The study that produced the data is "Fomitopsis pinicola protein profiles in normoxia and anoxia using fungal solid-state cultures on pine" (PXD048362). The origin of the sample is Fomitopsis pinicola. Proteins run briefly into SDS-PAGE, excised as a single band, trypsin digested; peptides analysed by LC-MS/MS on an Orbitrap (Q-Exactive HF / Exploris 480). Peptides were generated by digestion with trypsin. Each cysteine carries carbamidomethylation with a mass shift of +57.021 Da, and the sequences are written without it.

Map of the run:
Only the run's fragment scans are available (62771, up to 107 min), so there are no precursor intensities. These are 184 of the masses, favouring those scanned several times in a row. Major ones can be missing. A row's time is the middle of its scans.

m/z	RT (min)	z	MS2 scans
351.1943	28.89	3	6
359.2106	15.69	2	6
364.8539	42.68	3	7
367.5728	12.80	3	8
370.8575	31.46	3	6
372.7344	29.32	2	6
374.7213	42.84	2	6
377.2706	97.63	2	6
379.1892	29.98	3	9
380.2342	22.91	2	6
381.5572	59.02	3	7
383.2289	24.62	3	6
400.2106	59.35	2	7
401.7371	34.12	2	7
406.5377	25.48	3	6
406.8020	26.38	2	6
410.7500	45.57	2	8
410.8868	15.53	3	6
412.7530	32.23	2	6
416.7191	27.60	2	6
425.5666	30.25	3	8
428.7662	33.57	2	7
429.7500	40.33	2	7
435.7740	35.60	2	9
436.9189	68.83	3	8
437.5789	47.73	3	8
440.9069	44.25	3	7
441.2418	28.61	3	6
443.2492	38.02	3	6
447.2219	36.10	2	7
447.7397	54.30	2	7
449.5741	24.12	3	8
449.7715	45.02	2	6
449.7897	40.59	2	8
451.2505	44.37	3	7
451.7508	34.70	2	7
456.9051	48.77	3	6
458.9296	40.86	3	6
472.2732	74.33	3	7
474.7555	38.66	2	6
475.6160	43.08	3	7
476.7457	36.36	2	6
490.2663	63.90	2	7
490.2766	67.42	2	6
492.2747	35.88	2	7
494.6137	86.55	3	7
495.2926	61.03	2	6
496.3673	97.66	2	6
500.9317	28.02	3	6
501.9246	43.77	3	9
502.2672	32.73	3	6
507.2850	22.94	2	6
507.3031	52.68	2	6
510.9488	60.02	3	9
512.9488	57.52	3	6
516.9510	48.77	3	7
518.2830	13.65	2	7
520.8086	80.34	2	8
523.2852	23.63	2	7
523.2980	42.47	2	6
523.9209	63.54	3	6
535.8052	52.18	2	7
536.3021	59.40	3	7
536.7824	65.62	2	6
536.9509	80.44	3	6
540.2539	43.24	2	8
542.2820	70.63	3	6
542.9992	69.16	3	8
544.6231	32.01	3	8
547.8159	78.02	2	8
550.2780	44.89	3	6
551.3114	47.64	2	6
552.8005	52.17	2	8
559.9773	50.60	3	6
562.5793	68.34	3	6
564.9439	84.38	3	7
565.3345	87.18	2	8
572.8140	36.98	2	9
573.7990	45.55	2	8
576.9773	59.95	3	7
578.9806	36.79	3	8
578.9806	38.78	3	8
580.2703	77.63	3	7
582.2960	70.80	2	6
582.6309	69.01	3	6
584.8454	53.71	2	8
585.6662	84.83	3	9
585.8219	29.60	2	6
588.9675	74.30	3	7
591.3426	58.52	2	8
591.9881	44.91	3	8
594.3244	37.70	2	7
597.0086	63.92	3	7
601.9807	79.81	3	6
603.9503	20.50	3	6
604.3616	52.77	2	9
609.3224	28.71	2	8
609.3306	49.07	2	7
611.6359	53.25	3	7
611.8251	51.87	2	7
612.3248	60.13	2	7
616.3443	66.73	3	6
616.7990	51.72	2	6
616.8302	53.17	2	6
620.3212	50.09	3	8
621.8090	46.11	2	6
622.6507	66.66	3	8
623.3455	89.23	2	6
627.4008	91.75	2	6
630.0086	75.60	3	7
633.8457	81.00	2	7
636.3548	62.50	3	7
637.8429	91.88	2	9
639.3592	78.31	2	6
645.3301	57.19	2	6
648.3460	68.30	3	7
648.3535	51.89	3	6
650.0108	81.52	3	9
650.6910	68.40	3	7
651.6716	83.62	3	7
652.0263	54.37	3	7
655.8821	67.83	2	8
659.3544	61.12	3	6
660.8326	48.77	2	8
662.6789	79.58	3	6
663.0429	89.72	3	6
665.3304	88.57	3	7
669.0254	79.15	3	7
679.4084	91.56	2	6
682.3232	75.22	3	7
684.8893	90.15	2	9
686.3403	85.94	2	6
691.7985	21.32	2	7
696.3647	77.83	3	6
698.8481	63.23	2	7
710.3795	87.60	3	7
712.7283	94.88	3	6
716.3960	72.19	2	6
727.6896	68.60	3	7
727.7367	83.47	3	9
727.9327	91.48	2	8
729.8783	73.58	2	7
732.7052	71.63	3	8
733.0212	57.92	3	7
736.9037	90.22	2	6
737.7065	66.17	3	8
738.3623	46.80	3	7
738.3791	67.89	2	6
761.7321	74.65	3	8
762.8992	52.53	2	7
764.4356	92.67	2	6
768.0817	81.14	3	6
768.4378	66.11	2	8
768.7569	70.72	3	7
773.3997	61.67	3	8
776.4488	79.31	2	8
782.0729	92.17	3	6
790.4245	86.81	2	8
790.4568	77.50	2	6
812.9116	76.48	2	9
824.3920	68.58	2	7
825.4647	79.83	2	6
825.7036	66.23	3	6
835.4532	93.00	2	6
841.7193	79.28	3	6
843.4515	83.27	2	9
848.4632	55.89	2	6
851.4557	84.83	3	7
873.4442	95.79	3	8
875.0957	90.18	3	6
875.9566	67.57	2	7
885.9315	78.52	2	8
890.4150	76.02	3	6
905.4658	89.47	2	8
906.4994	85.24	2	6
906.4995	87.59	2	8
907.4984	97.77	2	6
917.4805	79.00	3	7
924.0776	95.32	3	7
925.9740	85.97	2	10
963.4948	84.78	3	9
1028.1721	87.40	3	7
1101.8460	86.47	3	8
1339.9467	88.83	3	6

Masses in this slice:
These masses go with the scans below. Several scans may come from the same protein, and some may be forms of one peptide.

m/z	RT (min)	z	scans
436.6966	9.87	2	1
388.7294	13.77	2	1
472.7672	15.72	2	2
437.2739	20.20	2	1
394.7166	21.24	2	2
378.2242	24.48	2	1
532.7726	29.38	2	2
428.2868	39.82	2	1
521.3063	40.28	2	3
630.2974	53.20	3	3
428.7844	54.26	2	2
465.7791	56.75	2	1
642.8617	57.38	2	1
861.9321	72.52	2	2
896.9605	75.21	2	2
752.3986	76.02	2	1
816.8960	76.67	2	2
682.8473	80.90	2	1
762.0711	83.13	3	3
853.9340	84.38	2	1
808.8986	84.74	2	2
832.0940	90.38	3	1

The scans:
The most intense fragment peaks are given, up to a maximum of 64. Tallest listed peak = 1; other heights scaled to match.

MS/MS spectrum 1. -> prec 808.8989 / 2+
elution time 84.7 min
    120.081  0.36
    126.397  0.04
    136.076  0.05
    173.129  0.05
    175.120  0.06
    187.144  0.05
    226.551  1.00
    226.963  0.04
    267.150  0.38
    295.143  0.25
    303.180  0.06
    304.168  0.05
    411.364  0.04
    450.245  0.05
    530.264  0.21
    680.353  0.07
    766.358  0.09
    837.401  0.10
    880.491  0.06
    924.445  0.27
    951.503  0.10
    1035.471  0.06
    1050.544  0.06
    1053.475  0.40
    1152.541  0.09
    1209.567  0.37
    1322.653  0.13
Peptide call: FFLGVESANMAFAGR
Certainty: firm, 99%
Annotated peaks: 120.08 imm F | 175.12 y1 | 267.15 a2 | 295.14 b2 | 303.18 y3 | 450.25 y4 | 766.36 y7 | 837.40 y8 | 924.45 y9 | 1035.47 y10-H2O | 1053.48 y10 | 1152.54 y11 | 1209.57 y12 | 1322.65 y13

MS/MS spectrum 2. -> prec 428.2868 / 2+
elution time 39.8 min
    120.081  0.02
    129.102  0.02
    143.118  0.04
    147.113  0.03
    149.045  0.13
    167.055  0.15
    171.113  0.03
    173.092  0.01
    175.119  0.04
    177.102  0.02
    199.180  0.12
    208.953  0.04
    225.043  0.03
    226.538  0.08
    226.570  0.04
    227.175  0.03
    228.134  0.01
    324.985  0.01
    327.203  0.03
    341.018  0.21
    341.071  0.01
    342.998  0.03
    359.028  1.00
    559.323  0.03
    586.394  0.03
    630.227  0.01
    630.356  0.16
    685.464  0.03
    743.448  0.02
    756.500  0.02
Peptide call: VAVVQVLK
Certainty: good, 90%
Annotated peaks: 129.10 y1-H2O | 143.12 a2 | 147.11 y1 | 171.11 b2 | 586.39 y5 | 685.46 y6 | 756.50 y7

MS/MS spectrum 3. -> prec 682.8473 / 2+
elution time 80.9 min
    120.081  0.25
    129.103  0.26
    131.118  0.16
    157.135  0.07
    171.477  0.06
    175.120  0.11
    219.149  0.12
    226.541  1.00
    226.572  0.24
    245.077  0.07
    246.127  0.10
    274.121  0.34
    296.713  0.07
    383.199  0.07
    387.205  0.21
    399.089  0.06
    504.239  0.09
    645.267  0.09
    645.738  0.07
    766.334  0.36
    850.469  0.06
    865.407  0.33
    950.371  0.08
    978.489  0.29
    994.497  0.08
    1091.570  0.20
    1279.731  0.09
Peptide call: LCLLVFDEEAR
Certainty: firm, 99%
Annotated peaks: 120.08 imm F | 175.12 y1 | 245.08 internal DE | 246.13 a2 | 274.12 b2 | 387.21 b3 | 504.24 y4 | 766.33 y6 | 865.41 y7 | 978.49 y8 | 1091.57 y9

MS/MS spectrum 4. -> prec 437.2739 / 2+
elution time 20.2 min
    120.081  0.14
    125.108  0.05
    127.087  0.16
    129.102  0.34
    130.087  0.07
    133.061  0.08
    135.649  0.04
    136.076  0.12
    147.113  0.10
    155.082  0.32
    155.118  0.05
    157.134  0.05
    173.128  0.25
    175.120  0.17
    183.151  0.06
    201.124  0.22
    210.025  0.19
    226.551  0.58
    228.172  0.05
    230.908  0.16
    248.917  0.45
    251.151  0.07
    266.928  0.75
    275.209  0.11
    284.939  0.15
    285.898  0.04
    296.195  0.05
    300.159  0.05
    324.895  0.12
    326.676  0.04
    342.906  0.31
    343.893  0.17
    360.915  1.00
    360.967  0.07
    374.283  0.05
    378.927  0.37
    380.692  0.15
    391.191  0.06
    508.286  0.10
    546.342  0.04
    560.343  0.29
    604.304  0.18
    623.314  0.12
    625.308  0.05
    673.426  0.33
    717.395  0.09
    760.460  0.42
Peptide call: LSLGEVKK
Certainty: firm, 99%
Annotated peaks: 129.10 y1-H2O | 130.09 y1-NH3 | 147.11 y1 | 173.13 a2 | 201.12 b2 | 275.21 y2 | 296.20 b3-H2O | 560.34 y5 | 673.43 y6 | 760.46 y7

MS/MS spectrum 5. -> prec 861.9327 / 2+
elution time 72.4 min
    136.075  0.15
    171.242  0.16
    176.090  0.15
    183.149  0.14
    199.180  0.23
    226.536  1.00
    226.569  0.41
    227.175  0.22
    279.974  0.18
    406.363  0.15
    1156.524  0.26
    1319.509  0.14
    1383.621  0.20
Peptide call: LILADGTCAM(ox)NLWTK
Certainty: tentative, 60%
Other contenders: other (tentative, 40%)
Annotated peaks: 199.18 a2 | 227.18 b2 | 1383.62 y12

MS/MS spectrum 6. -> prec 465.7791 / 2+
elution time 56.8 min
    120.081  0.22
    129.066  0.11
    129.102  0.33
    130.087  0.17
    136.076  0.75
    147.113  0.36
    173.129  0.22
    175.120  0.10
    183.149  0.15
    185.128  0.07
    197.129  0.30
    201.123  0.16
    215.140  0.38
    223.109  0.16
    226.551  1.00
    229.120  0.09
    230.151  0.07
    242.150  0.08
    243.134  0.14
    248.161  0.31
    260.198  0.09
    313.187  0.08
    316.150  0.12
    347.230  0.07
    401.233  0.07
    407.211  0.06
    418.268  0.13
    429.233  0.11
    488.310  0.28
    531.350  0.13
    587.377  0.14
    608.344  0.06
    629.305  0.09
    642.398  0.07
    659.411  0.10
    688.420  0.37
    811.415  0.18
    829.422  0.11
Peptide call: EITVDLIK
Certainty: firm, 99%
Annotated peaks: 129.10 y1-H2O | 130.09 y1-NH3 | 147.11 y1 | 215.14 a2 | 243.13 b2 | 260.20 y2 | 316.15 internal TVD | 429.23 internal ITVD | 488.31 y4 | 587.38 y5 | 688.42 y6

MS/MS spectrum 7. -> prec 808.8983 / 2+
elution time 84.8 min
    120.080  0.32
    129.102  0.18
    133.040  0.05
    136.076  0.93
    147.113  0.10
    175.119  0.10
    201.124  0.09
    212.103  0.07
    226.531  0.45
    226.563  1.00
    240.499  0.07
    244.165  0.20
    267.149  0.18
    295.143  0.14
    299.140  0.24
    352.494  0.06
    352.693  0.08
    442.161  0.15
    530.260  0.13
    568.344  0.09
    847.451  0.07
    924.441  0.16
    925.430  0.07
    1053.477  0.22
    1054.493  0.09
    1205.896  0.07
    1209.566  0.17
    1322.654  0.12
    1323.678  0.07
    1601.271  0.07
The same precursor as scan 1 and at about the same time. Shared peaks include scan 1's b2, y1, y9, y10, y12 and y13.
Peptide call: FFLGVESANMAFAGR
Certainty: good, 90%
Annotated peaks: 120.08 imm F | 175.12 y1 | 267.15 a2 | 295.14 b2 | 924.44 y9 | 1053.48 y10 | 1209.57 y12 | 1322.65 y13

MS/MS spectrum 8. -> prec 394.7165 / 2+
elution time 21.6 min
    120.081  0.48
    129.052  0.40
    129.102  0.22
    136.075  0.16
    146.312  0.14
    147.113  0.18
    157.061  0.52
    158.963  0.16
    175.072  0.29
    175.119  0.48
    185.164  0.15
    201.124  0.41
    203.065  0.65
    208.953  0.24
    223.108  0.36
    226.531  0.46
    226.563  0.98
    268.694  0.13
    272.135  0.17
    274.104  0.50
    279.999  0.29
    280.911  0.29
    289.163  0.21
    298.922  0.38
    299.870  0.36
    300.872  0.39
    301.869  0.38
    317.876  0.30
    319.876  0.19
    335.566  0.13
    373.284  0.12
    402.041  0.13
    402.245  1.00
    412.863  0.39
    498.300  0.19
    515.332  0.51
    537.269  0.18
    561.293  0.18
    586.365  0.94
Peptide call: SDALLNR
Certainty: firm, 98%
Annotated peaks: 175.07 a2 | 175.12 y1 | 203.07 b2 | 272.14 y2-NH3 | 274.10 b3 | 289.16 y2 | 402.25 y3 | 498.30 y4-NH3 | 515.33 y4 | 586.37 y5

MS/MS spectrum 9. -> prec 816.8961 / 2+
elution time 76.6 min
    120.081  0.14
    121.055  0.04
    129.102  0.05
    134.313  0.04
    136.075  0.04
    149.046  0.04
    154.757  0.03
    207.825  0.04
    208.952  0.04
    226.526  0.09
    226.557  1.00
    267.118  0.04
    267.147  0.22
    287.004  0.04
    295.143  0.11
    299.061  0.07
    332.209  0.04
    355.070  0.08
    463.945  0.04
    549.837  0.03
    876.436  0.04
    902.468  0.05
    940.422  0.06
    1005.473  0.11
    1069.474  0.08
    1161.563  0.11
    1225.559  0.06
Relative to scan 1, the neutral mass is about 15.99 Da heavier. The peaks in common include scan 1's b2. Moved by the same mass: scan 1's y9 to 940.42, y10 to 1069.47, y12 to 1225.56.
Peptide call: FFLGVESANM(ox)AFAGR
Certainty: good, 90%
Annotated peaks: 120.08 imm F | 267.15 a2 | 295.14 b2 | 876.44 y9-CH4SO | 940.42 y9 | 1005.47 y10-CH4SO | 1069.47 y10 | 1161.56 y12-CH4SO | 1225.56 y12

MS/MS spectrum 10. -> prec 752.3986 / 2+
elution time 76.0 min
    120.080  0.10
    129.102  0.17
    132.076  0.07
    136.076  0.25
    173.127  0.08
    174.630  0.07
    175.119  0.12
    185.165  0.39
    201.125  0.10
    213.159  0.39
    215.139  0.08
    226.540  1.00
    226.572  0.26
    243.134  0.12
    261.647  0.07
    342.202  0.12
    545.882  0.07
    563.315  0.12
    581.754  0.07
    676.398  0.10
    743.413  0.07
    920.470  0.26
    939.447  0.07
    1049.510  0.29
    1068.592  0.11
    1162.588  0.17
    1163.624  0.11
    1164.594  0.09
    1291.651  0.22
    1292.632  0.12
Peptide call: VLELEDELSTSLR
Certainty: firm, 99%
Annotated peaks: 173.13 internal LS-CO | 175.12 y1 | 185.17 a2 | 201.13 internal LS | 213.16 b2 | 215.14 internal LE-CO | 243.13 internal LE | 342.20 b3 | 563.32 y5 | 676.40 y6 | 920.47 y8 | 1049.51 y9 | 1162.59 y10 | 1291.65 y11

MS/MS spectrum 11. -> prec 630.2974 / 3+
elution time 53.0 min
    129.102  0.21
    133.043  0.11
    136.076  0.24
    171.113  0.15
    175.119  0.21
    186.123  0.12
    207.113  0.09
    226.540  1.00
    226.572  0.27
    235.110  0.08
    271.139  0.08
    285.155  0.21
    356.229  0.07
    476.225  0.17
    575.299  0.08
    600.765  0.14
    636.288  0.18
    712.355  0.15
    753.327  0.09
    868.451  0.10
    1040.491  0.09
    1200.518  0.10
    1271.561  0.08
Peptide call: LGNVYAACGDGVHVWDR
Certainty: firm, 99%
Annotated peaks: 133.04 imm C(cam) | 136.08 imm Y | 171.11 b2 | 175.12 y1 | 207.11 internal YA-CO | 235.11 internal YA | 271.14 internal GNV | 285.16 b3 | 476.23 y3 | 575.30 y4 | 600.77 y10 2+ | 636.29 y11 2+ | 712.36 y5 | 753.33 y13 2+ | 868.45 y7 | 1040.49 y9 | 1200.52 y10 | 1271.56 y11

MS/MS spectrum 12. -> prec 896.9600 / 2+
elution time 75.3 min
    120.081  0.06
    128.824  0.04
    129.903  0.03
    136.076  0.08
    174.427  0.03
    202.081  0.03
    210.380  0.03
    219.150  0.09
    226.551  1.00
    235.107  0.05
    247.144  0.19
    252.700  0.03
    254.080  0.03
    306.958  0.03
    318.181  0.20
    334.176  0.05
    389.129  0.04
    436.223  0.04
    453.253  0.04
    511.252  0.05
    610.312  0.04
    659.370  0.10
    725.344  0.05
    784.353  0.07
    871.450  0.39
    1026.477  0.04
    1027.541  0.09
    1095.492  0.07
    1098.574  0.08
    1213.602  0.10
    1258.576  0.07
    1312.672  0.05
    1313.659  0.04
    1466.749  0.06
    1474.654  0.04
Peptide call: VFAYVDAGVPDGLQVDK
Certainty: firm, 99%
Annotated peaks: 120.08 imm F | 136.08 imm Y | 219.15 a2 | 235.11 internal AY | 247.14 b2 | 318.18 b3 | 334.18 internal AYV | 511.25 internal PDGLQ | 659.37 y6 | 871.45 y8 | 1027.54 y10 | 1098.57 y11 | 1213.60 y12 | 1312.67 y13

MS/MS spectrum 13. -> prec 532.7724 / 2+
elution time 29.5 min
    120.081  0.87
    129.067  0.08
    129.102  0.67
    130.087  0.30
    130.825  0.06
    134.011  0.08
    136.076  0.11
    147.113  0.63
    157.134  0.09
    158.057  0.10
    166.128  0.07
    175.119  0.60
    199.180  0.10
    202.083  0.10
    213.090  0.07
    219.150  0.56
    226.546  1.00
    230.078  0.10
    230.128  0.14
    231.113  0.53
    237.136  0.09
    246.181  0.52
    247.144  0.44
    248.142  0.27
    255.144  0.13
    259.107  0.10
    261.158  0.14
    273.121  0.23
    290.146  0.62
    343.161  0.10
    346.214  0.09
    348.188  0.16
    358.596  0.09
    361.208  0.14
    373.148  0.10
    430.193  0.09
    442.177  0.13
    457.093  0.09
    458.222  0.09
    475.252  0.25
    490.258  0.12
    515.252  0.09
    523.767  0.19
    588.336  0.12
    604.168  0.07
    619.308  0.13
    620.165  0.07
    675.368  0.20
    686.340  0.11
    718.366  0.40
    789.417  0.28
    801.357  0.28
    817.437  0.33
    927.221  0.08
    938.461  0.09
Peptide call: QFNSLNDVK
Certainty: firm, 99%
Annotated peaks: 120.08 imm F | 129.10 y1-H2O | 130.09 y1-NH3 | 147.11 y1 | 246.18 y2 | 248.14 a2 | 259.11 b2-NH3 | 343.16 internal LND | 361.21 y3 | 373.15 b3-NH3 | 430.19 internal SLND | 458.22 y4-NH3 | 475.25 y4 | 523.77 p-H2O 2+ | 588.34 y5 | 675.37 y6 | 789.42 y7 | 801.36 b7-H2O
Likely co-fragmented peptide: VFVVETQGGK, charge 2, m/z 532.29; its peaks: 247.14 b2 | 261.16 y3 | 346.21 b3 | 619.31 y6 | 817.44 y8

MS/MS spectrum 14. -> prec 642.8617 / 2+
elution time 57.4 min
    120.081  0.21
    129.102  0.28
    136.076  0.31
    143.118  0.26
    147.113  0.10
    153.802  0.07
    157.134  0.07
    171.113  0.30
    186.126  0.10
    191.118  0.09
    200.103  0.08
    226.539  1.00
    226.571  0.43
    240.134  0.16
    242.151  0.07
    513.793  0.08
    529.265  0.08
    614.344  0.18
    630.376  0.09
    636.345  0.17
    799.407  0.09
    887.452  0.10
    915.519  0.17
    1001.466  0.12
Peptide call: AVAQGDILEAVAK
Certainty: good, 90%
Annotated peaks: 129.10 y1-H2O | 143.12 a2 | 147.11 y1 | 171.11 b2 | 242.15 b3 | 915.52 y9

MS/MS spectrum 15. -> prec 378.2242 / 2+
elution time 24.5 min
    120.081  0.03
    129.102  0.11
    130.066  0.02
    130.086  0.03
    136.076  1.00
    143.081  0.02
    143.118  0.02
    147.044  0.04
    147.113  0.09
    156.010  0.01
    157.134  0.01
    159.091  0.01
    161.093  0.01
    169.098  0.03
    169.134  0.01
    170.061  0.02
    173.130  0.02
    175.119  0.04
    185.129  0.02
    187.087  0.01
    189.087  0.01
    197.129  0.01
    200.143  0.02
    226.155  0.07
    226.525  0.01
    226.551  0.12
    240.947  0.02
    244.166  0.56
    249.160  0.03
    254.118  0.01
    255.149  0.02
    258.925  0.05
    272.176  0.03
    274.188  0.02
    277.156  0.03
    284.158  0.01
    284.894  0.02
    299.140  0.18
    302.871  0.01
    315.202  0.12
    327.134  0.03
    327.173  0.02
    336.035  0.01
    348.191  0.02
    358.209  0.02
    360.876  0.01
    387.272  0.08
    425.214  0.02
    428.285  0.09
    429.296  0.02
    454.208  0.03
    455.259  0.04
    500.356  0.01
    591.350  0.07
Peptide call: none found

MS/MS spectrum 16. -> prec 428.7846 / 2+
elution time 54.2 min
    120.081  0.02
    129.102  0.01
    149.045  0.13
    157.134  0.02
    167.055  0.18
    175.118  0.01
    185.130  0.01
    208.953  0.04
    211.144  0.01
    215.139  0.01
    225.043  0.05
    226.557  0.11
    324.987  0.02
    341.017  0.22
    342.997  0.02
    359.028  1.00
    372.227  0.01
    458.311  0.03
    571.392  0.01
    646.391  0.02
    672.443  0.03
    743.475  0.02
Peptide call: LATLIGIR
Certainty: good, 90%
Annotated peaks: 157.13 a2 | 175.12 y1 | 185.13 b2 | 458.31 y4 | 571.39 y5 | 672.44 y6 | 743.48 y7

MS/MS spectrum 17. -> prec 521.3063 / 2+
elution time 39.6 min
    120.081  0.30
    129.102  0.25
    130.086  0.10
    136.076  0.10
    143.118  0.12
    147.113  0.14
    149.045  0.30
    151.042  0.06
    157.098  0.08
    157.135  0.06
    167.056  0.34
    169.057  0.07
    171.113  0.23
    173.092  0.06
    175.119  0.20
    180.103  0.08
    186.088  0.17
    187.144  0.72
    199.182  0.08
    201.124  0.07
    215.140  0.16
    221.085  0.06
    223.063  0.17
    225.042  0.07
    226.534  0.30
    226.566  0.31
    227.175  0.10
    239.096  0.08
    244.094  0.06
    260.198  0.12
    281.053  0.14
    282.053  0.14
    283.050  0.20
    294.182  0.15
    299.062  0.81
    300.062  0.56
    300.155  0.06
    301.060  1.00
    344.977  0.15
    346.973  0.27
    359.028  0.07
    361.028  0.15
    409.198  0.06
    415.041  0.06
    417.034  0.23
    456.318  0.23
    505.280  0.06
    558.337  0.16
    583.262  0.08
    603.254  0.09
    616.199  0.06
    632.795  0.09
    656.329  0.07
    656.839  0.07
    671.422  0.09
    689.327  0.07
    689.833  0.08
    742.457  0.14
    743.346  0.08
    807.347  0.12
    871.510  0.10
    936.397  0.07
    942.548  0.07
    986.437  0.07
Peptide call: VAEAIANVVR
Certainty: good, 90%
Annotated peaks: 143.12 a2 | 171.11 b2 | 175.12 y1 | 300.16 b3 | 558.34 y5 | 671.42 y6 | 742.46 y7 | 871.51 y8 | 942.55 y9

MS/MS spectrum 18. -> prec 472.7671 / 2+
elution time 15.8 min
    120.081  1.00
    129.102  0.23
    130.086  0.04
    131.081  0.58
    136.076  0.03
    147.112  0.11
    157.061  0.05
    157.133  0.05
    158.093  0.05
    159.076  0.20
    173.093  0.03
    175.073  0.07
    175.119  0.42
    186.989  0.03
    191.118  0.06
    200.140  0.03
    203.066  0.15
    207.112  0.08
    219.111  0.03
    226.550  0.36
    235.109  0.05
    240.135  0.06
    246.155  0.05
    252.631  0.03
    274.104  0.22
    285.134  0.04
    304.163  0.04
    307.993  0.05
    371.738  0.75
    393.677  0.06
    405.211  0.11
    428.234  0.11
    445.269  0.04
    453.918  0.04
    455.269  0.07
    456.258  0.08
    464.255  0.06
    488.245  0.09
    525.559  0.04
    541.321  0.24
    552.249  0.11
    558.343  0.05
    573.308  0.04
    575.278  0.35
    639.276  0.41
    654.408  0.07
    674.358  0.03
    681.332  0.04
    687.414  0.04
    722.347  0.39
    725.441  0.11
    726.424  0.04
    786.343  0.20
Relative to scan 8, the neutral mass is about 156.10 Da heavier. The peaks in common include scan 8's b2, b3 and y1. Shifted by that mass: that scan's y2 to 445.27 (y3 here), y3 to 558.34 (y4 here).
Peptide call: SDALLNRR
Certainty: good, 95%
Annotated peaks: 158.09 y1-NH3 | 175.07 a2 | 175.12 y1 | 203.07 b2 | 274.10 b3 | 371.74 y6 2+ | 428.23 y3-NH3 | 445.27 y3 | 464.26 p-NH3 2+ | 541.32 y4-NH3 | 558.34 y4 | 654.41 y5-NH3 | 725.44 y6-NH3
Likely co-fragmented peptide: SAFSM(ox)TER, charge 2, m/z 472.71; its peaks: 159.08 b2 | 304.16 y2 | 405.21 y3 | 552.25 y4 | 639.28 y5 | 786.34 y6

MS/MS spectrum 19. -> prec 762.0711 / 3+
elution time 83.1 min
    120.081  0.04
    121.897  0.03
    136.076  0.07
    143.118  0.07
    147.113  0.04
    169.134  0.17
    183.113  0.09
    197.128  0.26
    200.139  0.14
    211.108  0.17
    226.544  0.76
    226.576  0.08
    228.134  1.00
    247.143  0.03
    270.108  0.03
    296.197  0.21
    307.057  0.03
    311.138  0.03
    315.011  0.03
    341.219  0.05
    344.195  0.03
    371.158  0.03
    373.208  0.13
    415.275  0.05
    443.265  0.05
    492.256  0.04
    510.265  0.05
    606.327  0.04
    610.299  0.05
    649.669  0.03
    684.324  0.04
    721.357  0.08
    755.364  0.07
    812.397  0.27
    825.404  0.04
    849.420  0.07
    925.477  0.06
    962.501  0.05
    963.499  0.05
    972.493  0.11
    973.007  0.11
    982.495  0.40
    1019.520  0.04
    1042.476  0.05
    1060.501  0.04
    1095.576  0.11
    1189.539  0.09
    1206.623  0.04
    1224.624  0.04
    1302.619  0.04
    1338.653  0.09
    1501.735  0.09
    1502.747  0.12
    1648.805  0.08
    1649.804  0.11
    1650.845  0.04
Peptide call: LNIPVVFYDQIGIGASSHPEK
Certainty: firm, 99%
Annotated peaks: 120.08 imm F | 136.08 imm Y | 147.11 y1 | 169.13 internal PV-CO | 197.13 internal PV | 200.14 a2 | 211.11 b2-NH3 | 228.13 b2 | 247.14 internal VF | 296.20 internal PVV | 311.14 internal FY | 341.22 b3 | 373.21 y3 | 443.27 internal PVVF | 492.26 y4-H2O | 510.27 y4 | 606.33 internal PVVFY | 684.32 y6 | 721.36 internal PVVFYD | 755.36 y7 | 812.40 y8 | 925.48 y9 | 963.50 y18-H2O 2+ | 972.49 y18 2+ | 982.50 y10 | 1095.58 y11 | 1206.62 y12-NH3 | 1338.65 y13 | 1501.74 y14 | 1502.75 y14 M+1 | 1648.81 y15 | 1649.80 y15 M+1

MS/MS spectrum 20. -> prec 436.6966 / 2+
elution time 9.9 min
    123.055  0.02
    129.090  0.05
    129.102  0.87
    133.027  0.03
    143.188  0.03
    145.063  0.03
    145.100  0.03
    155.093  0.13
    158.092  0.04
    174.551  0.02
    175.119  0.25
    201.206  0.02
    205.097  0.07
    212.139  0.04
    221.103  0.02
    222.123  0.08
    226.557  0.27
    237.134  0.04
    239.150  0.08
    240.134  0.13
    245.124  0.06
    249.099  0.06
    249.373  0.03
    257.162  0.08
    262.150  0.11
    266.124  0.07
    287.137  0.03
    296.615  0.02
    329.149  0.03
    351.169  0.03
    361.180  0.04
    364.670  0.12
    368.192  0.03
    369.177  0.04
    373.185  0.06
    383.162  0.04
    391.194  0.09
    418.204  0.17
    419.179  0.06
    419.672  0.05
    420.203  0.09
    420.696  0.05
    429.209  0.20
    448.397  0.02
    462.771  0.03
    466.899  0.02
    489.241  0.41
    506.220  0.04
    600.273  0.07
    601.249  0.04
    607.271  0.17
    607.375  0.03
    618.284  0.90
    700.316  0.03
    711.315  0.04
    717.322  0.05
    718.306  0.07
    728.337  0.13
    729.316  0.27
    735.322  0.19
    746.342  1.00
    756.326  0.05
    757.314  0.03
Peptide call: HQTDESR
Certainty: firm, 99%
Annotated peaks: 158.09 y1-NH3 | 175.12 y1 | 245.12 y2-NH3 | 249.10 b2-NH3 | 262.15 y2 | 266.12 b2 | 373.19 y3-H2O | 391.19 y3 | 506.22 y4 | 607.27 y5 | 717.32 y6-H2O | 718.31 y6-NH3 | 735.32 y6

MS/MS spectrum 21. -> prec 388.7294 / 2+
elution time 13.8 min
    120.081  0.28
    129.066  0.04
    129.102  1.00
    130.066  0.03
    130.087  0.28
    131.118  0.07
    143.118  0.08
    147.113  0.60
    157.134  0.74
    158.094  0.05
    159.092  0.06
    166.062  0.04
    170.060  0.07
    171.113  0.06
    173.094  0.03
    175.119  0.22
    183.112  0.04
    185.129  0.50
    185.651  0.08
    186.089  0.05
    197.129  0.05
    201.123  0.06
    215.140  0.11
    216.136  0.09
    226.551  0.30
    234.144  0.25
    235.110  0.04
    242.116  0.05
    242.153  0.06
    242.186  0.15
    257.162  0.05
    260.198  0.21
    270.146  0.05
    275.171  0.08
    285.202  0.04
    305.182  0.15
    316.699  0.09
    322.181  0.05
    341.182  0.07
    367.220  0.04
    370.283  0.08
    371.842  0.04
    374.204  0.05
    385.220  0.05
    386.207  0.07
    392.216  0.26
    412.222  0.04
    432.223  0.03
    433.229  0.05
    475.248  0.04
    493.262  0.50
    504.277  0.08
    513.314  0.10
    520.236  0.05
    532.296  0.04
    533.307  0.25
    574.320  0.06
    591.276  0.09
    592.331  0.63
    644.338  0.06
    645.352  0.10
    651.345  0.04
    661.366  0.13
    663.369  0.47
Peptide call: LAVTSASK
Certainty: firm, 99%
Annotated peaks: 129.10 y1-H2O | 130.09 y1-NH3 | 143.12 internal AV-CO | 147.11 y1 | 157.13 a2 | 171.11 internal AV | 183.11 internal VT-H2O | 185.13 b2 | 201.12 internal VT | 216.14 y2-H2O | 234.14 y2 | 305.18 y3 | 374.20 y4-H2O | 392.22 y4 | 475.25 y5-H2O | 493.26 y5 | 574.32 y6-H2O | 592.33 y6 | 645.35 y7-H2O | 663.37 y7
Likely co-fragmented peptide: RKIDFTQGAK, charge 3, m/z 388.56; its peaks: 275.17 y3 | 285.20 b2 | 504.28 y5 | 513.31 b4 | 651.35 y6

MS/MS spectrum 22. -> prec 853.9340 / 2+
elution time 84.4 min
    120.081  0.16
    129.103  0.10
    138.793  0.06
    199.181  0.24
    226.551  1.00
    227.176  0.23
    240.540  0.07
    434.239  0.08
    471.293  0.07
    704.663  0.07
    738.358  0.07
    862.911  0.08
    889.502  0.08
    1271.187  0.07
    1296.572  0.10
Peptide call: LILADGTCAMNLWTK
Certainty: tentative, 60%
Other contenders: other (tentative, 40%)
Annotated peaks: 129.10 y1-H2O | 199.18 a2 | 227.18 b2 | 434.24 y3 | 1296.57 y11

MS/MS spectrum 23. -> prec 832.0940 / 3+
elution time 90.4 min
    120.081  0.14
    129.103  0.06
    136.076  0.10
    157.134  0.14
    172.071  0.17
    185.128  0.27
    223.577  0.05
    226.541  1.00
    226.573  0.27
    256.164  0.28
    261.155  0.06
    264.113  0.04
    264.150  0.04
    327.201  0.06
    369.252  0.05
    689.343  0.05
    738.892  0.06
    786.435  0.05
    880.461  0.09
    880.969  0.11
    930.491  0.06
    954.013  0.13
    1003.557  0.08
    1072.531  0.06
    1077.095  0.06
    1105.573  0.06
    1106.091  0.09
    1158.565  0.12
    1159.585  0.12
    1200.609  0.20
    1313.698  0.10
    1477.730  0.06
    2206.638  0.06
Peptide call: ALALAYDQTAYIGAAALQHFTER
Certainty: good, 90%
Annotated peaks: 120.08 imm F | 136.08 imm Y | 157.13 a2 | 185.13 b2 | 256.16 b3 | 327.20 internal AAAL | 369.25 b4 | 689.34 y5 | 738.89 y13 2+ | 930.49 y7 | 1200.61 y11 | 1313.70 y12

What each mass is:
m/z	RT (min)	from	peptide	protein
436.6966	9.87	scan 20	HQTDESR	SCD domain-containing protein (S8EG01)
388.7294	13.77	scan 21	LAVTSASK	SMP-30/Gluconolactonase/LRE-like region domain-containing protein (S8DNY4)
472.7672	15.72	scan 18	SDALLNRR	SMP-30/Gluconolactonase/LRE-like region domain-containing protein (S8DNY4)
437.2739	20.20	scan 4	LSLGEVKK	SMP-30/Gluconolactonase/LRE-like region domain-containing protein (S8DNY4)
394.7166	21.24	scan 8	SDALLNR	SMP-30/Gluconolactonase/LRE-like region domain-containing protein (S8DNY4)
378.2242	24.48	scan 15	unassigned	-
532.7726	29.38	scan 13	QFNSLNDVK	SMP-30/Gluconolactonase/LRE-like region domain-containing protein (S8DNY4)
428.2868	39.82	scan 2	VAVVQVLK	SCD domain-containing protein (S8EG01)
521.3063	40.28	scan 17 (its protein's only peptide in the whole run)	VAEAIANVVR	PB1 domain-containing protein (A0A165UKA6) (rests on one peptide)
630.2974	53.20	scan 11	LGNVYAACGDGVHVWDR	SMP-30/Gluconolactonase/LRE-like region domain-containing protein (S8DNY4)
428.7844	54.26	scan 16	LATLIGIR	SCD domain-containing protein (S8EG01)
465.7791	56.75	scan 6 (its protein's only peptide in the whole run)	EITVDLIK	Ubiquitin-activating enzyme E1 1 (A0A165U2E4) (rests on one peptide)
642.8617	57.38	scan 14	AVAQGDILEAVAK	Poly(A) polymerase (S8E5W4)
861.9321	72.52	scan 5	LILADGTCAM(ox)NLWTK (uncertain)	AB hydrolase-1 domain-containing protein (S8E9N6), if the peptide is right
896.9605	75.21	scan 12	VFAYVDAGVPDGLQVDK	SMP-30/Gluconolactonase/LRE-like region domain-containing protein (S8DNY4)
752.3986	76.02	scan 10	VLELEDELSTSLR	SCD domain-containing protein (S8EG01)
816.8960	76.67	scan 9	FFLGVESANM(ox)AFAGR	SMP-30/Gluconolactonase/LRE-like region domain-containing protein (S8DNY4)
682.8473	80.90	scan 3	LCLLVFDEEAR	SCD domain-containing protein (S8EG01)
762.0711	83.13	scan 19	LNIPVVFYDQIGIGASSHPEK	AB hydrolase-1 domain-containing protein (S8E9N6)
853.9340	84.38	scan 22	LILADGTCAMNLWTK (uncertain)	AB hydrolase-1 domain-containing protein (S8E9N6), if the peptide is right
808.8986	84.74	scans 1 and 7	FFLGVESANMAFAGR	SMP-30/Gluconolactonase/LRE-like region domain-containing protein (S8DNY4)
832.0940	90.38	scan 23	ALALAYDQTAYIGAAALQHFTER	SCD domain-containing protein (S8EG01)

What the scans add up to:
- Scans 1, 4, 7, 8, 9, 11, 12, 13, 18 and 21: 8 peptides of SMP-30/Gluconolactonase/LRE-like region domain-containing protein (FOMPIDRAFT_1133117, S8DNY4, Fomitopsis schrenkii). These scans cover residues 139-154, 221-229, 323-364 and 372-386 of its 412 residues.
- Scans 2, 3, 10, 16, 20 and 23: 6 peptides of SCD domain-containing protein (FOMPIDRAFT_1116844, S8EG01, Fomitopsis schrenkii). These scans cover residues 430-452, 471-478, 494-504, 697-703, 772-784 and 813-820 of its 1420 residues.